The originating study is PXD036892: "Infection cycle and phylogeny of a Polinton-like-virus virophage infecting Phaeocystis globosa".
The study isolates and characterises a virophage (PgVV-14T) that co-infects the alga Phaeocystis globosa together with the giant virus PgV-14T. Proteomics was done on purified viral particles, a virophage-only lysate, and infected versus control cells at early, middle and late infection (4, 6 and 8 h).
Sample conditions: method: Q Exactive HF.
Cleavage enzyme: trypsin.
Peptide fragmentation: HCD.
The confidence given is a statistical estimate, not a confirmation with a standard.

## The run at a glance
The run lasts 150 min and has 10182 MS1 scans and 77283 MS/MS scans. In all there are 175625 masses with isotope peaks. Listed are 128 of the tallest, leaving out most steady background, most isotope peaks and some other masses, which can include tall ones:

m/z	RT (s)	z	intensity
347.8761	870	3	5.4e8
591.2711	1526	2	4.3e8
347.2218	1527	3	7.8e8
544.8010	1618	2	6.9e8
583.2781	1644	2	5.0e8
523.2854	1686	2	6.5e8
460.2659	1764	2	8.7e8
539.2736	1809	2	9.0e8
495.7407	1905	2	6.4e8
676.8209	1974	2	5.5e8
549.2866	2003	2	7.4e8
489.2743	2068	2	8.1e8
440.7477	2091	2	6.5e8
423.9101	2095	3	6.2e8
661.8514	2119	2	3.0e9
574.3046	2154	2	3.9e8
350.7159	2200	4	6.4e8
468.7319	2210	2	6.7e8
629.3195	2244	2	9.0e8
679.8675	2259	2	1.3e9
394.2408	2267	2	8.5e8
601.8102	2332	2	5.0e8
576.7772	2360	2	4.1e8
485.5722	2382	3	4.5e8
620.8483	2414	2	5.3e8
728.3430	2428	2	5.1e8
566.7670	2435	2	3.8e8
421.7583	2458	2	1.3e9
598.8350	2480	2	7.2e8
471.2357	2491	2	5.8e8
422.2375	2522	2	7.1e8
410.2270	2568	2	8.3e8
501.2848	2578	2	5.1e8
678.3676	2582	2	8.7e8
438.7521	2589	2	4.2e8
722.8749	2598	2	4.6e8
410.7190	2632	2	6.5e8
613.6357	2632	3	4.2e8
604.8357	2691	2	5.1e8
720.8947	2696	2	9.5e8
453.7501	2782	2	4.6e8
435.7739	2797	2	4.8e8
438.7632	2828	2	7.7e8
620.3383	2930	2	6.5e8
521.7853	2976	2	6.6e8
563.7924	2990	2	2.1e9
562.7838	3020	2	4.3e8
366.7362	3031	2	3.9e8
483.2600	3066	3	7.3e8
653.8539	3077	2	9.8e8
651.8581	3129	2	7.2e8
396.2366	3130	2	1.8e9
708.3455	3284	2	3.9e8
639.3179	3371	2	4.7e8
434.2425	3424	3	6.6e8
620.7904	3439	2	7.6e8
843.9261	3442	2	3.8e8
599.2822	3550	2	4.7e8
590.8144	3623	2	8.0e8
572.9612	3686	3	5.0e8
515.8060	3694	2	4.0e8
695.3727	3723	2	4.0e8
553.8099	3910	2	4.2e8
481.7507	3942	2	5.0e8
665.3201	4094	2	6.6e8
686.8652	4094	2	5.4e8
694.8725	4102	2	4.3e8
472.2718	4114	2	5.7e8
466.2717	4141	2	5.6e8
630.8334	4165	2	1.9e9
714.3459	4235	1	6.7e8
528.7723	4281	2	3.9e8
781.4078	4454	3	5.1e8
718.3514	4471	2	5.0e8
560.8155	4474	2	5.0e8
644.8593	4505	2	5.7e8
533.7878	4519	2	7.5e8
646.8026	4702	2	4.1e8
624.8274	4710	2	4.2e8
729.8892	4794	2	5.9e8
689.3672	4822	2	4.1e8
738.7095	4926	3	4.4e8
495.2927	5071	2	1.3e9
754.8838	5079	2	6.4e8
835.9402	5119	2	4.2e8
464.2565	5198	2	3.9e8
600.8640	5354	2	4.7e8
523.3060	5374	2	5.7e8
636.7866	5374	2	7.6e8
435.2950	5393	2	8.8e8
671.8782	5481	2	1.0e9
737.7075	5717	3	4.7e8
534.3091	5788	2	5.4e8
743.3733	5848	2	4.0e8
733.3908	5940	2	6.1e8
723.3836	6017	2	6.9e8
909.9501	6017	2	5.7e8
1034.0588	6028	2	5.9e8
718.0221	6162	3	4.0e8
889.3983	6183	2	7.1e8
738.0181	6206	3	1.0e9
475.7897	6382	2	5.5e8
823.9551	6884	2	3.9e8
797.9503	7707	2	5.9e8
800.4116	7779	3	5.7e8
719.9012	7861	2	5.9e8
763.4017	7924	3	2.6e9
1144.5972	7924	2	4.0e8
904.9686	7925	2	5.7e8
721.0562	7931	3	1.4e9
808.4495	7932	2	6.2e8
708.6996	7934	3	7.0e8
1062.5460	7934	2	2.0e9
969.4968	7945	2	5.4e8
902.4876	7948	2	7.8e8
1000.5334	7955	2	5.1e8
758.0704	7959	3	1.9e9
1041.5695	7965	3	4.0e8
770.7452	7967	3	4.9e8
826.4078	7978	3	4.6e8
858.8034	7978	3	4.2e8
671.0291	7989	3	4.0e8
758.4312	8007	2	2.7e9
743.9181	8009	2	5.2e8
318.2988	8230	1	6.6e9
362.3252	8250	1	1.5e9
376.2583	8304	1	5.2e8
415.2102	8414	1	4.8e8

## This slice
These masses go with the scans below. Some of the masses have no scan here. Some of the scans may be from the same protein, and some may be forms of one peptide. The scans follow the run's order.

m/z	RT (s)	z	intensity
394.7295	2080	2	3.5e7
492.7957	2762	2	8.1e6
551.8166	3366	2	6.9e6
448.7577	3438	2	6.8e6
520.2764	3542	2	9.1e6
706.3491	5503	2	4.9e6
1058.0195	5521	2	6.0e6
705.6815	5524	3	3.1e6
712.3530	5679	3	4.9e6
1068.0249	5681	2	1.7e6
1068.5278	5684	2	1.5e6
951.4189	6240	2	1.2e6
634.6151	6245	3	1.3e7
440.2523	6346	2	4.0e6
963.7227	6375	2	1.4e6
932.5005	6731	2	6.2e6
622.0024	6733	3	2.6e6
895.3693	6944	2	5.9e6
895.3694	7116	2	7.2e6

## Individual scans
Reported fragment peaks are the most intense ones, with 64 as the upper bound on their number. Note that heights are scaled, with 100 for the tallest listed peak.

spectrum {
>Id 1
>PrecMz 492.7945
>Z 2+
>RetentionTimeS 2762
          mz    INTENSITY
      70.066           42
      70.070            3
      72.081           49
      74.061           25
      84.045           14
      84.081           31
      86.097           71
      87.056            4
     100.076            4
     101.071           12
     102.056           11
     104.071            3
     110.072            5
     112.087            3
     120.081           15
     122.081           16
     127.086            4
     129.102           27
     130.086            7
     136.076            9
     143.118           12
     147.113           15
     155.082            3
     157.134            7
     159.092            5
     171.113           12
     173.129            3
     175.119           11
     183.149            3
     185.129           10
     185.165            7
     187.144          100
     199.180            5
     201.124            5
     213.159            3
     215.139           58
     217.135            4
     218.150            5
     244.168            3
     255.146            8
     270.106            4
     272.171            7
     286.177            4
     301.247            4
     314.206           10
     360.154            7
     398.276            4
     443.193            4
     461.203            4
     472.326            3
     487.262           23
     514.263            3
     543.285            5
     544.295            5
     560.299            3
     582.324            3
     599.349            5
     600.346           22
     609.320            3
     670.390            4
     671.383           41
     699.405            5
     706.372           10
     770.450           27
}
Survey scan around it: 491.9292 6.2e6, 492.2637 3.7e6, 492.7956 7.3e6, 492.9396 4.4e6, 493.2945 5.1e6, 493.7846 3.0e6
Rank 1: TLVALSQPR (prob. 99%)
From: Uncharacterized protein (PANT1444_LOCUS8522, A0A7S0EGQ9, Phaeocystis antarctica)
Assignments:
immonium P	70.066
immonium V	72.081
a1	74.061
immonium Q-NH3	84.045
immonium L/I	86.097
immonium Q	101.071
immonium R-NH3	112.087
internal VA-CO	143.118
internal AL-CO	157.134
internal VA	171.113
internal LS-CO	173.129
y1	175.119
internal AL	185.129
internal LV-CO	185.165
a2	187.144
internal LS	201.124
internal LV	213.159
b2	215.139
y2-NH3	255.146
y2	272.171
b3	314.206
y4	487.262
y5	600.346
y6	671.383
y7	770.450

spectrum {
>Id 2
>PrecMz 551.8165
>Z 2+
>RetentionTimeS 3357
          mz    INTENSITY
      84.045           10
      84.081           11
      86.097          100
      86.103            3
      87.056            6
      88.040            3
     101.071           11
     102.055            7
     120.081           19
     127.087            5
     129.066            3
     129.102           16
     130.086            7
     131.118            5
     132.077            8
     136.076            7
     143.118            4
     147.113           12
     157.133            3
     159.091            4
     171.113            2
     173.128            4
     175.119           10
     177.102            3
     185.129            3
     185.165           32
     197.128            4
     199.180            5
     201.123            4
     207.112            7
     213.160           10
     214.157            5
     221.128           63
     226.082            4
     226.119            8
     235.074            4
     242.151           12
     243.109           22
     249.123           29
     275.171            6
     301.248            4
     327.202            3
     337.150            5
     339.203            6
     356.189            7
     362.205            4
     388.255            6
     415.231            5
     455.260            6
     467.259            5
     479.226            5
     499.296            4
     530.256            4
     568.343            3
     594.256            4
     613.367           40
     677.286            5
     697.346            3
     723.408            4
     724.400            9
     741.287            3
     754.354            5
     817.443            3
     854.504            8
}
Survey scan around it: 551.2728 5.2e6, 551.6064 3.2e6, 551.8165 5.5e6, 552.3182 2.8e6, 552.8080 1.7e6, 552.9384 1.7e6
Rank 1: TFLQPQLQK (prob. 99%)
From: Endonuclease/exonuclease/phosphatase domain-containing protein (PANT1444_LOCUS7519, A0A7S0EEX2, Phaeocystis antarctica)
Assignments:
immonium Q-NH3	84.045
immonium K-NH3	84.081
immonium L/I	86.097
immonium Q	101.071
immonium F	120.081
y1-H2O	129.102
y1-NH3	130.086
y1	147.113
internal LQ-CO	214.157
a2	221.128
internal QP	226.119
internal LQ	242.151
b2	249.123
y2	275.171
internal LQP	339.203
b3	362.205
y3	388.255
internal LQPQ	467.259
y5	613.367
y6-NH3	724.400
y7	854.504
Another precursor seems to contribute: VINQILTEM[Oxidation]DGM[Oxidation]GAK, 3+, precursor 551.27. Ions: b2 213.160, b3 327.202, b4 455.260, y5 479.226, b5 568.343, y6 594.256, y7 741.287

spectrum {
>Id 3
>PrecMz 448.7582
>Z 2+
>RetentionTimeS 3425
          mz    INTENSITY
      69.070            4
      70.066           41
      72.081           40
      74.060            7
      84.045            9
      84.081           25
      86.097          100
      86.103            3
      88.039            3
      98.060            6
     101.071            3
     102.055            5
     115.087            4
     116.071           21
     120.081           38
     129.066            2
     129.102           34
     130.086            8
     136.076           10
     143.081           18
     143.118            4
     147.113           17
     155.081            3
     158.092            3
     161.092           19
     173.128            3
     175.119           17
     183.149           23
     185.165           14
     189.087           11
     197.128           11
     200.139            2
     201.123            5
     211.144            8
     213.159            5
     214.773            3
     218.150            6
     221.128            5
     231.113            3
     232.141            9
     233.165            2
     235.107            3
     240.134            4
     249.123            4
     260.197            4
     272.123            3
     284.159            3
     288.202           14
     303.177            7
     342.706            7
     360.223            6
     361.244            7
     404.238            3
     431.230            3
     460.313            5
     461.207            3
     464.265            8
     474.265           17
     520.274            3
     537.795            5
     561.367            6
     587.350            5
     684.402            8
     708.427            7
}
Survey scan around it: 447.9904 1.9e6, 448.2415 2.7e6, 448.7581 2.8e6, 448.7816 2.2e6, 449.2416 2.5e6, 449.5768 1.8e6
Rank 1: STFTVTLK (prob. 99%)
From: Ferredoxin (PANT1444_LOCUS11277, A0A7S0ENW7, Phaeocystis antarctica)
Assignments:
immonium V	72.081
immonium T	74.060
immonium K-NH3	84.081
immonium L/I	86.097
immonium F	120.081
y1-H2O	129.102
y1-NH3	130.086
y1	147.113
a2	161.092
b2	189.087
y2	260.197
y3	361.244
y4	460.313
y6	708.427

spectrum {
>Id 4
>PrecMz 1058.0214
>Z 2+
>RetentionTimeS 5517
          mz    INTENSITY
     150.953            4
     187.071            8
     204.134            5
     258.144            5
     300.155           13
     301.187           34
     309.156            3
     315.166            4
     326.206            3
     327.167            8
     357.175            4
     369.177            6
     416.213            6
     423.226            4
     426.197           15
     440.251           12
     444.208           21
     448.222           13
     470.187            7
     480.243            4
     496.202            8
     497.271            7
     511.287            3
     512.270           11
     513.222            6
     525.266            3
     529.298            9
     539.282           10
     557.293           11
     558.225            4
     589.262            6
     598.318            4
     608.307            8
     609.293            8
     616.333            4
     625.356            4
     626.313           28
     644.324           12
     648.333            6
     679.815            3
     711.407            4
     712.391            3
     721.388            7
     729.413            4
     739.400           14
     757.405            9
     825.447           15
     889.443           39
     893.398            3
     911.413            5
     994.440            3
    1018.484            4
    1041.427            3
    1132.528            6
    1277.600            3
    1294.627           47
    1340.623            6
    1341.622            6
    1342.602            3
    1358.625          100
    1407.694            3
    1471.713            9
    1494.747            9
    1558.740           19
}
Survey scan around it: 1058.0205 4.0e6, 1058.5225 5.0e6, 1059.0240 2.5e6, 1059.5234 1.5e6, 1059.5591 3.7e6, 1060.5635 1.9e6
Rank 1: SGLGEISLPENEPGSSIM[Oxidation]PGK (prob. 99%)
From: fumarate hydratase (PANT1444_LOCUS7463, A0A7S0HHY4, Phaeocystis antarctica)
Assignments:
internal GE	187.071
y2	204.134
b3	258.144
internal LGE	300.155
y3	301.187
b4	315.166
internal GLGE	357.175
a5	416.213
b5-H2O	426.197
b5	444.208
y4	448.222
internal PENE	470.187
a6	529.298
b6-H2O	539.282
b6	557.293
internal PGSSIM[Oxidation]	589.262
a7	616.333
b7-H2O	626.313
b7	644.324
y6	648.333
y13++	679.815
a8	729.413
b8-H2O	739.400
b8	757.405
y9-CH4SO	825.447
y9	889.443
y10	1018.484
y11	1132.528
y13-CH4SO	1294.627
y13-H2O	1340.623
y13-H2O isotope	1341.622
y13	1358.625
y14	1471.713
y15-CH4SO	1494.747
y15	1558.740

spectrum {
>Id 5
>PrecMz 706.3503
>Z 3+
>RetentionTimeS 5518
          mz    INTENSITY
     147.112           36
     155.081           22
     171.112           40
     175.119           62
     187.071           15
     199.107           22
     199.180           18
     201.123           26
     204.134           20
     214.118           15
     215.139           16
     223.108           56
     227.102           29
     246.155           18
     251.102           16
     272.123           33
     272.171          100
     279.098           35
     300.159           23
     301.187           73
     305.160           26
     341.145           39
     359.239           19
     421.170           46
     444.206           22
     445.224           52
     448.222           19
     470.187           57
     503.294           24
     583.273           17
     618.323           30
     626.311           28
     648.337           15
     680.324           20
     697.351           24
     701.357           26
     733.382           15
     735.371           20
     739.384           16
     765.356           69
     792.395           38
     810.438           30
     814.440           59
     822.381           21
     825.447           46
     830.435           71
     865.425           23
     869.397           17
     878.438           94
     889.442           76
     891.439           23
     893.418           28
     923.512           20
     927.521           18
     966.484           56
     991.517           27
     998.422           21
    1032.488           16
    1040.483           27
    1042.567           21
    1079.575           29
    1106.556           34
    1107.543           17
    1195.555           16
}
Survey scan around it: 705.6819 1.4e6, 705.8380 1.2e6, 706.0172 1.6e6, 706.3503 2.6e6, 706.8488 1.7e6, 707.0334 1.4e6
Rank 1: SGLGEISLPENEPGSSIM[Oxidation]PGK picked at isotope +2 (prob. 90%)
From: fumarate hydratase (PANT1444_LOCUS7463, A0A7S0HHY4, Phaeocystis antarctica)
Assignments:
y1	147.112
y2	204.134
y3	301.187
b5	444.206
y9++	445.224
y4	448.222
b7-H2O	626.311
y6	648.337
y7	735.371
y8	792.395
y9-CH4SO	825.447
y9	889.442

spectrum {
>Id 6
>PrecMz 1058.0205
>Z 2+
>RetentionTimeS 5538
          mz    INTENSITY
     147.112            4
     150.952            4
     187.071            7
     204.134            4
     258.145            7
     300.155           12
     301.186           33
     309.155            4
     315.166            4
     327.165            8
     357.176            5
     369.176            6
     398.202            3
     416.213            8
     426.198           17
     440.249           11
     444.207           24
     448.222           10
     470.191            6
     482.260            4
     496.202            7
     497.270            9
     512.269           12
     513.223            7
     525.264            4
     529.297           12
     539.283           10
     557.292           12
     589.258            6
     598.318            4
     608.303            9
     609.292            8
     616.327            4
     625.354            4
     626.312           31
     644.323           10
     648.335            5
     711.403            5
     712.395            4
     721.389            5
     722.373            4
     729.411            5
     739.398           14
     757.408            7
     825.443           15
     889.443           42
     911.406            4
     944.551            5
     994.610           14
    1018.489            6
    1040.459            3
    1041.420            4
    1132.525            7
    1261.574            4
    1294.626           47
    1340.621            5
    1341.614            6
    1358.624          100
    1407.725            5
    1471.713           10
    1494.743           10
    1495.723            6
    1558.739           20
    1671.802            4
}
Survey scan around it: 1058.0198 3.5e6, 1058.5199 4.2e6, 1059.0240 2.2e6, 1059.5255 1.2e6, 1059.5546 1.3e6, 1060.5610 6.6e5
The same precursor as scan 4 and at about the same time. Recurring here: that scan's y4, y6, y9, y10, y11, y13, y14 and y15.
Rank 1: SGLGEISLPENEPGSSIM[Oxidation]PGK (prob. 99%)
From: fumarate hydratase (PANT1444_LOCUS7463, A0A7S0HHY4, Phaeocystis antarctica)
Assignments:
y1	147.112
internal GE	187.071
y2	204.134
b3	258.145
internal LGE	300.155
y3	301.186
b4	315.166
internal GLGE	357.176
a5	416.213
b5-H2O	426.198
b5	444.207
y4	448.222
internal PENE	470.191
a6	529.297
b6-H2O	539.283
b6	557.292
a7	616.327
b7-H2O	626.312
b7	644.323
y6	648.335
a8	729.411
b8-H2O	739.398
b8	757.408
y9-CH4SO	825.443
y9	889.443
y10	1018.489
y11	1132.525
y12	1261.574
y13-CH4SO	1294.626
y13-H2O	1340.621
y13-H2O isotope	1341.614
y13	1358.624
y14	1471.713
y15-CH4SO	1494.743
y15	1558.739

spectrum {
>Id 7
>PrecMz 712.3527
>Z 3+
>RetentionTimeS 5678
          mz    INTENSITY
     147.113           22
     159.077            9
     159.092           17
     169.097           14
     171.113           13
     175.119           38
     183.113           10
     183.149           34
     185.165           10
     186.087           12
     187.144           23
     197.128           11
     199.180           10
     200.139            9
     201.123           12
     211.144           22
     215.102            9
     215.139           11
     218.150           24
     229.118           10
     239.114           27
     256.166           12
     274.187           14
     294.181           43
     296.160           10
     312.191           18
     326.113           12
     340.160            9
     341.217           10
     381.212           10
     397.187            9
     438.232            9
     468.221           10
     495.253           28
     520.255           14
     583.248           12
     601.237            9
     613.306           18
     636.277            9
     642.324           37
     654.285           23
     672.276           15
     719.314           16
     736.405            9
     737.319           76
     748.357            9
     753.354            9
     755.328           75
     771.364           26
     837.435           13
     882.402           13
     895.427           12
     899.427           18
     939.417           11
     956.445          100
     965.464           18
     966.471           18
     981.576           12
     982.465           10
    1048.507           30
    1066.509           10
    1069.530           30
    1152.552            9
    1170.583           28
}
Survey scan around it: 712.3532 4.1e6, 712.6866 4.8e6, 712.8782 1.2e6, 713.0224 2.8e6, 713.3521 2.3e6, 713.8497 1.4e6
Rank 1: THTQDATPLTLGQEFGGYAK (prob. 99%)
From: fumarate hydratase (PANT1444_LOCUS7463, A0A7S0HHY4, Phaeocystis antarctica)
Assignments:
y1	147.113
internal LG	171.113
internal PL-CO	183.149
internal GQ	186.087
internal LT-CO	187.144
internal LT-H2O	197.128
y2-H2O	200.139
y2-NH3	201.123
internal PL	211.144
internal LT	215.139
y2	218.150
b2	239.114
internal TPL-H2O	294.181
internal TPL	312.191
b3	340.160
y3	381.212
y4	438.232
b4	468.221
y5	495.253
b5	583.248
b6-H2O	636.277
y6	642.324
b6	654.285
b7-H2O	737.319
y7-H2O	753.354
b7	755.328
y7	771.364
y8-NH3	882.402
y8	899.427
y9-NH3	939.417
y9	956.445
b9	965.464
b9 isotope	966.471
b10-H2O	1048.507
b10	1066.509
y10	1069.530
y11-H2O	1152.552
y11	1170.583

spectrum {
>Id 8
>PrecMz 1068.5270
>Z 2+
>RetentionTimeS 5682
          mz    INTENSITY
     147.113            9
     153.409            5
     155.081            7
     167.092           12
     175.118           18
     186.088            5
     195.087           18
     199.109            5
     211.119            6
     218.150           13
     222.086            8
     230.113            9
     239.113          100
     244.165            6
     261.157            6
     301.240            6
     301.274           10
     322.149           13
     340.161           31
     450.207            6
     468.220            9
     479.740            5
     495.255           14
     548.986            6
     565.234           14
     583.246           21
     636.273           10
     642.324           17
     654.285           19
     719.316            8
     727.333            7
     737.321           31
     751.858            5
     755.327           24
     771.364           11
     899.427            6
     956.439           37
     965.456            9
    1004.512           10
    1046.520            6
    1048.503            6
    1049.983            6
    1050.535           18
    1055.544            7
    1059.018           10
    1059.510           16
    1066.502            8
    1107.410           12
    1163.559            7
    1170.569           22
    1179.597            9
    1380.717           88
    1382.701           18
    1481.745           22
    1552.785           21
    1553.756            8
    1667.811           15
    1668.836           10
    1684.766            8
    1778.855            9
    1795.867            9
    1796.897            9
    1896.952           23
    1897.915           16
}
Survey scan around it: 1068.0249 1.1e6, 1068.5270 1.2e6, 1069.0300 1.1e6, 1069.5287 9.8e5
Rank 1: THTQDATPLTLGQEFGGYAK picked at isotope +1 (prob. 99%)
From: fumarate hydratase (PANT1444_LOCUS7463, A0A7S0HHY4, Phaeocystis antarctica)
Assignments:
y1	147.113
internal GQ	186.088
internal TP	199.109
a2	211.119
y2	218.150
internal TQ	230.113
b2	239.113
b3-H2O	322.149
b3	340.161
b4-H2O	450.207
b4	468.220
y5	495.255
b5-H2O	565.234
b5	583.246
b6-H2O	636.273
y6	642.324
b6	654.285
a7	727.333
b7-H2O	737.321
b7	755.327
y7	771.364
y8	899.427
y9	956.439
b9	965.456
b10-H2O	1048.503
p-H2O++	1059.018
p-NH3++	1059.510
b10	1066.502
y11	1170.569
b11	1179.597
y13	1380.717
y14	1481.745
y15	1552.785
y16	1667.811
y17-NH3	1778.855
y17	1795.867
y18	1896.952

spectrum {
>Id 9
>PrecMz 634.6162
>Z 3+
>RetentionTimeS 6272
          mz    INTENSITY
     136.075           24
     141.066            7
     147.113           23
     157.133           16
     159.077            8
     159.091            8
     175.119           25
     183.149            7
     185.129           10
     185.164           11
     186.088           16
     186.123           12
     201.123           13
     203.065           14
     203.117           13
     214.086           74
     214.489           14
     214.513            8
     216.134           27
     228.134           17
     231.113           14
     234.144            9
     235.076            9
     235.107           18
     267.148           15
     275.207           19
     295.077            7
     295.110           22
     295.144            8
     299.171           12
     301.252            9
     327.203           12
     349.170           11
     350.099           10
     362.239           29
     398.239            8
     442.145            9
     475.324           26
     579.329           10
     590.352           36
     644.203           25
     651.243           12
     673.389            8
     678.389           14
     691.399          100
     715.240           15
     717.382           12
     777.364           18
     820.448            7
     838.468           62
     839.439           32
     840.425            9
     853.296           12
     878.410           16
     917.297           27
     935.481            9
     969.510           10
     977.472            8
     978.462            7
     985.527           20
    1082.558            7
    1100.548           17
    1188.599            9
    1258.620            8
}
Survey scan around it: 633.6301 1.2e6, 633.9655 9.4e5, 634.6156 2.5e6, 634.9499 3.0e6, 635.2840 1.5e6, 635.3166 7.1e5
Rank 1: FM[Oxidation]M[Oxidation]SDASDFFTDLSKK (prob. 99%)
From: Uncharacterized protein (PANT1444_LOCUS8361, A0A7S0HLR3, Phaeocystis antarctica)
Assignments:
internal AS-H2O	141.066
y1	147.113
internal AS	159.077
internal LS	201.123
internal SD	203.065
internal SK	216.134
b2-CH4SO	231.113
internal M[Oxidation]S	235.076
internal FF-CO	267.148
y2	275.207
internal M[Oxidation]M[Oxidation]	295.077
b2	295.110
internal FF	295.144
internal M[Oxidation]SD	350.099
y3	362.239
b3	442.145
y4	475.324
y5	590.352
b5	644.203
b6-CH4SO	651.243
y6-H2O	673.389
y6	691.399
b6	715.240
y7-H2O	820.448
y7	838.468
b8-CH4SO	853.296
b8	917.297
y8	985.527
y9-H2O	1082.558
y9	1100.548
y11	1258.620

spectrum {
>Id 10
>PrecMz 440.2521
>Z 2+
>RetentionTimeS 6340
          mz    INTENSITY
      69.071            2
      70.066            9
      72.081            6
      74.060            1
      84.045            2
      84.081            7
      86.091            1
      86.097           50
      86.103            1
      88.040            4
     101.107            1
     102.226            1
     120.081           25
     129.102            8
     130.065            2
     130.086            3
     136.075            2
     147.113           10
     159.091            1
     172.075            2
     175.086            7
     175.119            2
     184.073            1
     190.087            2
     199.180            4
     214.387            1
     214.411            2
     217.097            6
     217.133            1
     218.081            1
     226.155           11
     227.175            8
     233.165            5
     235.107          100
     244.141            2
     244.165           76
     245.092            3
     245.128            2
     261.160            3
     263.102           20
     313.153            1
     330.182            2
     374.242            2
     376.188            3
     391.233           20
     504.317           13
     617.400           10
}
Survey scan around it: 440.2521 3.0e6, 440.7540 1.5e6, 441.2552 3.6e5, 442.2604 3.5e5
Rank 1: DFILFPK (prob. 99%)
From: Endonuclease/exonuclease/phosphatase domain-containing protein (PANT1444_LOCUS7519, A0A7S0EEX2, Phaeocystis antarctica)
Assignments:
immonium P	70.066
immonium K-NH3	84.081
immonium L/I	86.097
a1	88.040
immonium K	101.107
immonium F	120.081
y1-H2O	129.102
y1-NH3	130.086
y1	147.113
internal IL-CO	199.180
internal FP-CO	217.133
y2-H2O	226.155
internal IL	227.175
internal FI-CO	233.165
a2	235.107
y2	244.165
b2-H2O	245.092
internal FP	245.128
internal FI	261.160
b2	263.102
internal FIL	374.242
b3	376.188
y3	391.233
y4	504.317
y5	617.400

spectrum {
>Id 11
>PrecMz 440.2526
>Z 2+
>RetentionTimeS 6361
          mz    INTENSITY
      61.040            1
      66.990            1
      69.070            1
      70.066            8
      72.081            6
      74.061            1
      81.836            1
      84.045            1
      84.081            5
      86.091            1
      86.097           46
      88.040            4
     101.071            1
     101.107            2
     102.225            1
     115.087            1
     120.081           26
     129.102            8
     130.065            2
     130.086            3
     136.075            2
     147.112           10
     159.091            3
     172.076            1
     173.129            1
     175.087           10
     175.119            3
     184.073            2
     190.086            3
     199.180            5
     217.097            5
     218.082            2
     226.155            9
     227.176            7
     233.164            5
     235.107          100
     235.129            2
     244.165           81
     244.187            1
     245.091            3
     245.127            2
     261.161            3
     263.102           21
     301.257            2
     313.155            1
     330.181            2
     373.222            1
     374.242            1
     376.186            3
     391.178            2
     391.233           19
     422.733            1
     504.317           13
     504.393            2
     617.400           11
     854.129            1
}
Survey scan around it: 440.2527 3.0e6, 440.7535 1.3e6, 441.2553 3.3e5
The same precursor as scan 10 and at about the same time. Recurring here: scan 10's b2, b3, y1, y2, y3, y4 and y5.
Rank 1: DFILFPK (prob. 99%)
From: Endonuclease/exonuclease/phosphatase domain-containing protein (PANT1444_LOCUS7519, A0A7S0EEX2, Phaeocystis antarctica)
Assignments:
immonium P	70.066
immonium K-NH3	84.081
immonium L/I	86.097
a1	88.040
immonium K	101.107
immonium F	120.081
y1-H2O	129.102
y1-NH3	130.086
y1	147.112
internal IL-CO	199.180
y2-H2O	226.155
internal IL	227.176
internal FI-CO	233.164
a2	235.107
y2	244.165
b2-H2O	245.091
internal FP	245.127
internal FI	261.161
b2	263.102
y3-H2O	373.222
internal FIL	374.242
b3	376.186
y3	391.233
y4	504.317
y5	617.400

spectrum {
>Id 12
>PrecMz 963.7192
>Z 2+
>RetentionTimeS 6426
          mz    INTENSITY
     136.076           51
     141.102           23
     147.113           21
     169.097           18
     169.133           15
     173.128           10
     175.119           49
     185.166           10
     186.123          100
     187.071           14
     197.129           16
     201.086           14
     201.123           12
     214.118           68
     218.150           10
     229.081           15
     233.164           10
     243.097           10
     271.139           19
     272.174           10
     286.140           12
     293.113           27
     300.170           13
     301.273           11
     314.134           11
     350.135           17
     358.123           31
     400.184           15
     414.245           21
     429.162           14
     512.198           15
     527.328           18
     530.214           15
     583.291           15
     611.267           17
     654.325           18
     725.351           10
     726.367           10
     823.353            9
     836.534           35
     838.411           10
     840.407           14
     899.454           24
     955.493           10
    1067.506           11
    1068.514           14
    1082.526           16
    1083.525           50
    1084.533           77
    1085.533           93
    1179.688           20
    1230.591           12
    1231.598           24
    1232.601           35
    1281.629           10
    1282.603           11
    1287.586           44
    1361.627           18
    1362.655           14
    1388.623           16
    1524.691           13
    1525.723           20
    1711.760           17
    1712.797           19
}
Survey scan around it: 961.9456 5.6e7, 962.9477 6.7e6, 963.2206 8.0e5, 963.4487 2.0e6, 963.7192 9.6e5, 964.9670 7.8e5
Rank 1: no peptide assigned

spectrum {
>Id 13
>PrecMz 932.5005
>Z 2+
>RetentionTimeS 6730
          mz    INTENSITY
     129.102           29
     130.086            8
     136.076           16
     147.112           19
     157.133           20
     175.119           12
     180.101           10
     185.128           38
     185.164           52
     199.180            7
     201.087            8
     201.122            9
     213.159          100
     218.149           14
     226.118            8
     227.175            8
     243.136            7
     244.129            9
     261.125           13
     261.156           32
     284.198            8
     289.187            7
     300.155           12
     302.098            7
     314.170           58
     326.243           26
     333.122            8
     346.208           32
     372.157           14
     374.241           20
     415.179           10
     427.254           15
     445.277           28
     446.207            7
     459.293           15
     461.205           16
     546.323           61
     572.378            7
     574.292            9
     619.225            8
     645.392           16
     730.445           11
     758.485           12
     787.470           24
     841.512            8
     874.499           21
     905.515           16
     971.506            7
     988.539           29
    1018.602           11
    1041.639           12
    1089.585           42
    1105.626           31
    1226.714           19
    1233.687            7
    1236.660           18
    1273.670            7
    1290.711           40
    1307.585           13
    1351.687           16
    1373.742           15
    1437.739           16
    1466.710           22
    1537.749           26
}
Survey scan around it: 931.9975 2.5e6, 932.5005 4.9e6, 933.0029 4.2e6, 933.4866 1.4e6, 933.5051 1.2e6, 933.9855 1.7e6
Rank 1: IAELM[Oxidation]GQSLM[Oxidation]LVTALNK (prob. 99%)
From: fumarate hydratase (PANT1444_LOCUS7463, A0A7S0HHY4, Phaeocystis antarctica)
Assignments:
y1-H2O	129.102
y1-NH3	130.086
y1	147.112
a2	157.133
b2	185.128
y2-NH3	244.129
y2	261.156
b3	314.170
internal M[Oxidation]GQ	333.122
y3	374.241
b4	427.254
y4	445.277
internal LM[Oxidation]GQ	446.207
internal AELM[Oxidation]	461.205
y5	546.323
b5	574.292
y6	645.392
y7	758.485
y8-CH4SO	841.512
y8	905.515
y9	1018.602
y10	1105.626
y12-CH4SO	1226.714
y11	1233.687
y12-NH3	1273.670
y12	1290.711
y13-CH4SO	1373.742
y13	1437.739

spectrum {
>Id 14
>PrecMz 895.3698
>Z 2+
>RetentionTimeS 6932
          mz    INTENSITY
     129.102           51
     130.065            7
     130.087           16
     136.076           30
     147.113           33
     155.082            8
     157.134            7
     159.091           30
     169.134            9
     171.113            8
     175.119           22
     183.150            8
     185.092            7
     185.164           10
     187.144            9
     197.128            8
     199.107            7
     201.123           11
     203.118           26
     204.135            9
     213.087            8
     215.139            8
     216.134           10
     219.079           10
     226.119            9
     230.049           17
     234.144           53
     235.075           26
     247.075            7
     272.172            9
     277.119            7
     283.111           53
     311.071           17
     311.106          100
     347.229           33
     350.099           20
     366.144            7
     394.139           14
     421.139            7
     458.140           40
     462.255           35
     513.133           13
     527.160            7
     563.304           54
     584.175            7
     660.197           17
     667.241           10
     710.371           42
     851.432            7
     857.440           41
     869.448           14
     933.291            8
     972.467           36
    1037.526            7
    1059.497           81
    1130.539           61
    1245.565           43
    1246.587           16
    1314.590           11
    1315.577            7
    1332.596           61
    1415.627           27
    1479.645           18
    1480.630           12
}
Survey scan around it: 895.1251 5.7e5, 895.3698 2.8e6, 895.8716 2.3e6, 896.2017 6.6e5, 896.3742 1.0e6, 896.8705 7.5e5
Rank 1: FM[Dioxidation]M[Oxidation]SDASDFFTDLSK (prob. 90%)
From: Uncharacterized protein (PANT1444_LOCUS8361, A0A7S0HLR3, Phaeocystis antarctica)
Assignments:
y1-H2O	129.102
y1-NH3	130.087
y1	147.113
internal LS	201.123
y2-H2O	216.134
y2	234.144
internal M[Oxidation]S	235.075
a2	283.111
internal M[Dioxidation]M[Oxidation]	311.071
b2	311.106
y3	347.229
internal M[Oxidation]SD	350.099
internal M[Oxidation]SDA	421.139
b3	458.140
y4	462.255
internal M[Dioxidation]M[Oxidation]SD	513.133
b4-H2O	527.160
y5	563.304
b5	660.197
b6-CH4SO	667.241
y6	710.371
y7	857.440
b8	933.291
y8	972.467
y9	1059.497
y10	1130.539
y11	1245.565
y12-H2O	1314.590
y12-NH3	1315.577
y12	1332.596
y13-CH4SO	1415.627

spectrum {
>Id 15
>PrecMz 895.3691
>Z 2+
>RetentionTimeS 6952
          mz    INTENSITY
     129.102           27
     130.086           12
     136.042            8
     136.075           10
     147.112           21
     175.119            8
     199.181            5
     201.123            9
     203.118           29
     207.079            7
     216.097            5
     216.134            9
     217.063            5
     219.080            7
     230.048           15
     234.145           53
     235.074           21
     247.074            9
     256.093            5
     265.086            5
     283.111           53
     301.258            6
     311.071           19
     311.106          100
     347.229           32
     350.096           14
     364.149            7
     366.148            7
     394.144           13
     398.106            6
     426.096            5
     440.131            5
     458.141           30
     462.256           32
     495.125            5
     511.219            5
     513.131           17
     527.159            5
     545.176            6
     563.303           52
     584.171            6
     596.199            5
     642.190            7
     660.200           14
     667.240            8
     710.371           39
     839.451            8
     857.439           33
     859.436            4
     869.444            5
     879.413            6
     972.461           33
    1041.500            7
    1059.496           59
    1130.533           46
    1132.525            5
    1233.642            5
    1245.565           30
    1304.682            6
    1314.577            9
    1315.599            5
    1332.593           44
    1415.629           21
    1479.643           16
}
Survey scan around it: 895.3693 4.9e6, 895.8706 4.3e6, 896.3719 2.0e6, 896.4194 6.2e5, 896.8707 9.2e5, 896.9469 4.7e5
Same precursor as scan 14 and at about the same time. Recurring here: that scan's y5, y6, y7, y8, y9, y10, y11 and y12.
Rank 1: FM[Dioxidation]M[Oxidation]SDASDFFTDLSK (prob. 90%)
From: Uncharacterized protein (PANT1444_LOCUS8361, A0A7S0HLR3, Phaeocystis antarctica)
Assignments:
y1-H2O	129.102
y1-NH3	130.086
y1	147.112
internal LS	201.123
internal M[Oxidation]S-CO	207.079
y2-H2O	216.134
internal M[Oxidation]S-H2O	217.063
y2	234.145
internal M[Oxidation]S	235.074
a2	283.111
internal M[Dioxidation]M[Oxidation]	311.071
b2	311.106
y3	347.229
internal FTD	364.149
b3-CH4SO	394.144
internal M[Dioxidation]M[Oxidation]S	398.106
b3-H2O	440.131
b3	458.141
y4	462.256
internal DFFT	511.219
internal M[Dioxidation]M[Oxidation]SD	513.131
b4-H2O	527.159
b4	545.176
y5	563.303
b5-CH4SO	596.199
b5-H2O	642.190
b5	660.200
b6-CH4SO	667.240
y6	710.371
y7	857.439
y8	972.461
y9	1059.496
y10	1130.533
y11	1245.565
y12-H2O	1314.577
y12	1332.593
y13-CH4SO	1415.629

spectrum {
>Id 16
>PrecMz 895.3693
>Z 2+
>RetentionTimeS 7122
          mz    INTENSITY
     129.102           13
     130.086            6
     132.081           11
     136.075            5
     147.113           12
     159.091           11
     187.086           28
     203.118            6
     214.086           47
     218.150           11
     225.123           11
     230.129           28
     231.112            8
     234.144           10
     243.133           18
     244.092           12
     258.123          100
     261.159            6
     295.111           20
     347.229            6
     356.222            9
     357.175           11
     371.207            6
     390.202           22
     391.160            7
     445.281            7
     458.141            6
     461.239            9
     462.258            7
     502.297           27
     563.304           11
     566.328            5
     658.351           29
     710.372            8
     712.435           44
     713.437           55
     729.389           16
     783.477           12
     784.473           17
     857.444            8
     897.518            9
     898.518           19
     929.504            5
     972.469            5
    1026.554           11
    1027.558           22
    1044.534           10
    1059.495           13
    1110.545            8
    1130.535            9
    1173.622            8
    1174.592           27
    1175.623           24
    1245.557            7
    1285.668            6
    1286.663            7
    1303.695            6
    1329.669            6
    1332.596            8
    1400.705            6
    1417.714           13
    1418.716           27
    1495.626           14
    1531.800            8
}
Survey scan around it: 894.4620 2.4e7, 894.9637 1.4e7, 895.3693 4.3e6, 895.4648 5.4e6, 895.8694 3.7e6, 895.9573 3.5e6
Same precursor as scan 15, but 3 min later. A modification may sit on another residue here, which would move the fragments between the two sites. Recurring here: that scan's y5, y6, y7, y8, y9, y10, y11 and y12.
Rank 1: FM[Oxidation]M[Dioxidation]SDASDFFTDLSK (prob. 90%)
From: Uncharacterized protein (PANT1444_LOCUS8361, A0A7S0HLR3, Phaeocystis antarctica)
Assignments:
y1-H2O	129.102
y1-NH3	130.086
y1	147.113
b2-CH4SO	231.112
y2	234.144
b2	295.111
y3	347.229
b3	458.141
y4	462.258
y5	563.304
y6	710.372
y7	857.444
y8	972.469
y9	1059.495
y10	1130.535
y11	1245.557
y12	1332.596
y13	1495.626

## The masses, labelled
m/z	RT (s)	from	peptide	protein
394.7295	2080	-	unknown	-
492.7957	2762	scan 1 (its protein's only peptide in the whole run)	TLVALSQPR	Uncharacterized protein (A0A7S0EGQ9) (rests on one peptide)
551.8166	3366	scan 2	TFLQPQLQK	Endonuclease/exonuclease/phosphatase domain-containing protein (A0A7S0EEX2)
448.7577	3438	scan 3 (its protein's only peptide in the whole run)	STFTVTLK	Ferredoxin (A0A7S0ENW7) (rests on one peptide)
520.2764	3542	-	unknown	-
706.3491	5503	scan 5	SGLGEISLPENEPGSSIM[Oxidation]PGK picked at isotope +2	fumarate hydratase (A0A7S0HHY4)
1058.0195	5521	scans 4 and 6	SGLGEISLPENEPGSSIM[Oxidation]PGK	fumarate hydratase (A0A7S0HHY4)
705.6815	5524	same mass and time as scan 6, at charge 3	SGLGEISLPENEPGSSIM[Oxidation]PGK	fumarate hydratase (A0A7S0HHY4)
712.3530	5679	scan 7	THTQDATPLTLGQEFGGYAK	fumarate hydratase (A0A7S0HHY4)
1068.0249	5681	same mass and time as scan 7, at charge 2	THTQDATPLTLGQEFGGYAK	fumarate hydratase (A0A7S0HHY4)
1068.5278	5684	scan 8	THTQDATPLTLGQEFGGYAK picked at isotope +1	fumarate hydratase (A0A7S0HHY4)
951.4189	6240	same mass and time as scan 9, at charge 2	FM[Oxidation]M[Oxidation]SDASDFFTDLSKK	Uncharacterized protein (A0A7S0HLR3)
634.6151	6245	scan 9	FM[Oxidation]M[Oxidation]SDASDFFTDLSKK	Uncharacterized protein (A0A7S0HLR3)
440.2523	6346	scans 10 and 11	DFILFPK	Endonuclease/exonuclease/phosphatase domain-containing protein (A0A7S0EEX2)
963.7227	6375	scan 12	unknown	-
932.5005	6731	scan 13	IAELM[Oxidation]GQSLM[Oxidation]LVTALNK	fumarate hydratase (A0A7S0HHY4)
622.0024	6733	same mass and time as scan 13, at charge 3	IAELM[Oxidation]GQSLM[Oxidation]LVTALNK	fumarate hydratase (A0A7S0HHY4)
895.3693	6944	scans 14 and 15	FM[Dioxidation]M[Oxidation]SDASDFFTDLSK	Uncharacterized protein (A0A7S0HLR3)
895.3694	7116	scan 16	FM[Oxidation]M[Dioxidation]SDASDFFTDLSK	Uncharacterized protein (A0A7S0HLR3)

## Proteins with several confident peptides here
- Scans 2, 10 and 11: 2 peptides of Endonuclease/exonuclease/phosphatase domain-containing protein (PANT1444_LOCUS7519, A0A7S0EEX2, Phaeocystis antarctica). These scans cover residues 480-488 and 505-511 of its 554 residues.
- Scans 4, 5, 6, 7, 8 and 13: 3 peptides of fumarate hydratase (PANT1444_LOCUS7463, A0A7S0HHY4, Phaeocystis antarctica). These scans cover residues 216-235, 333-353 and 427-443 of its 497 residues.
- Scans 9, 14, 15 and 16: 2 peptides of Uncharacterized protein (PANT1444_LOCUS8361, A0A7S0HLR3, Phaeocystis antarctica). These scans cover residues 106-121 of its 196 residues.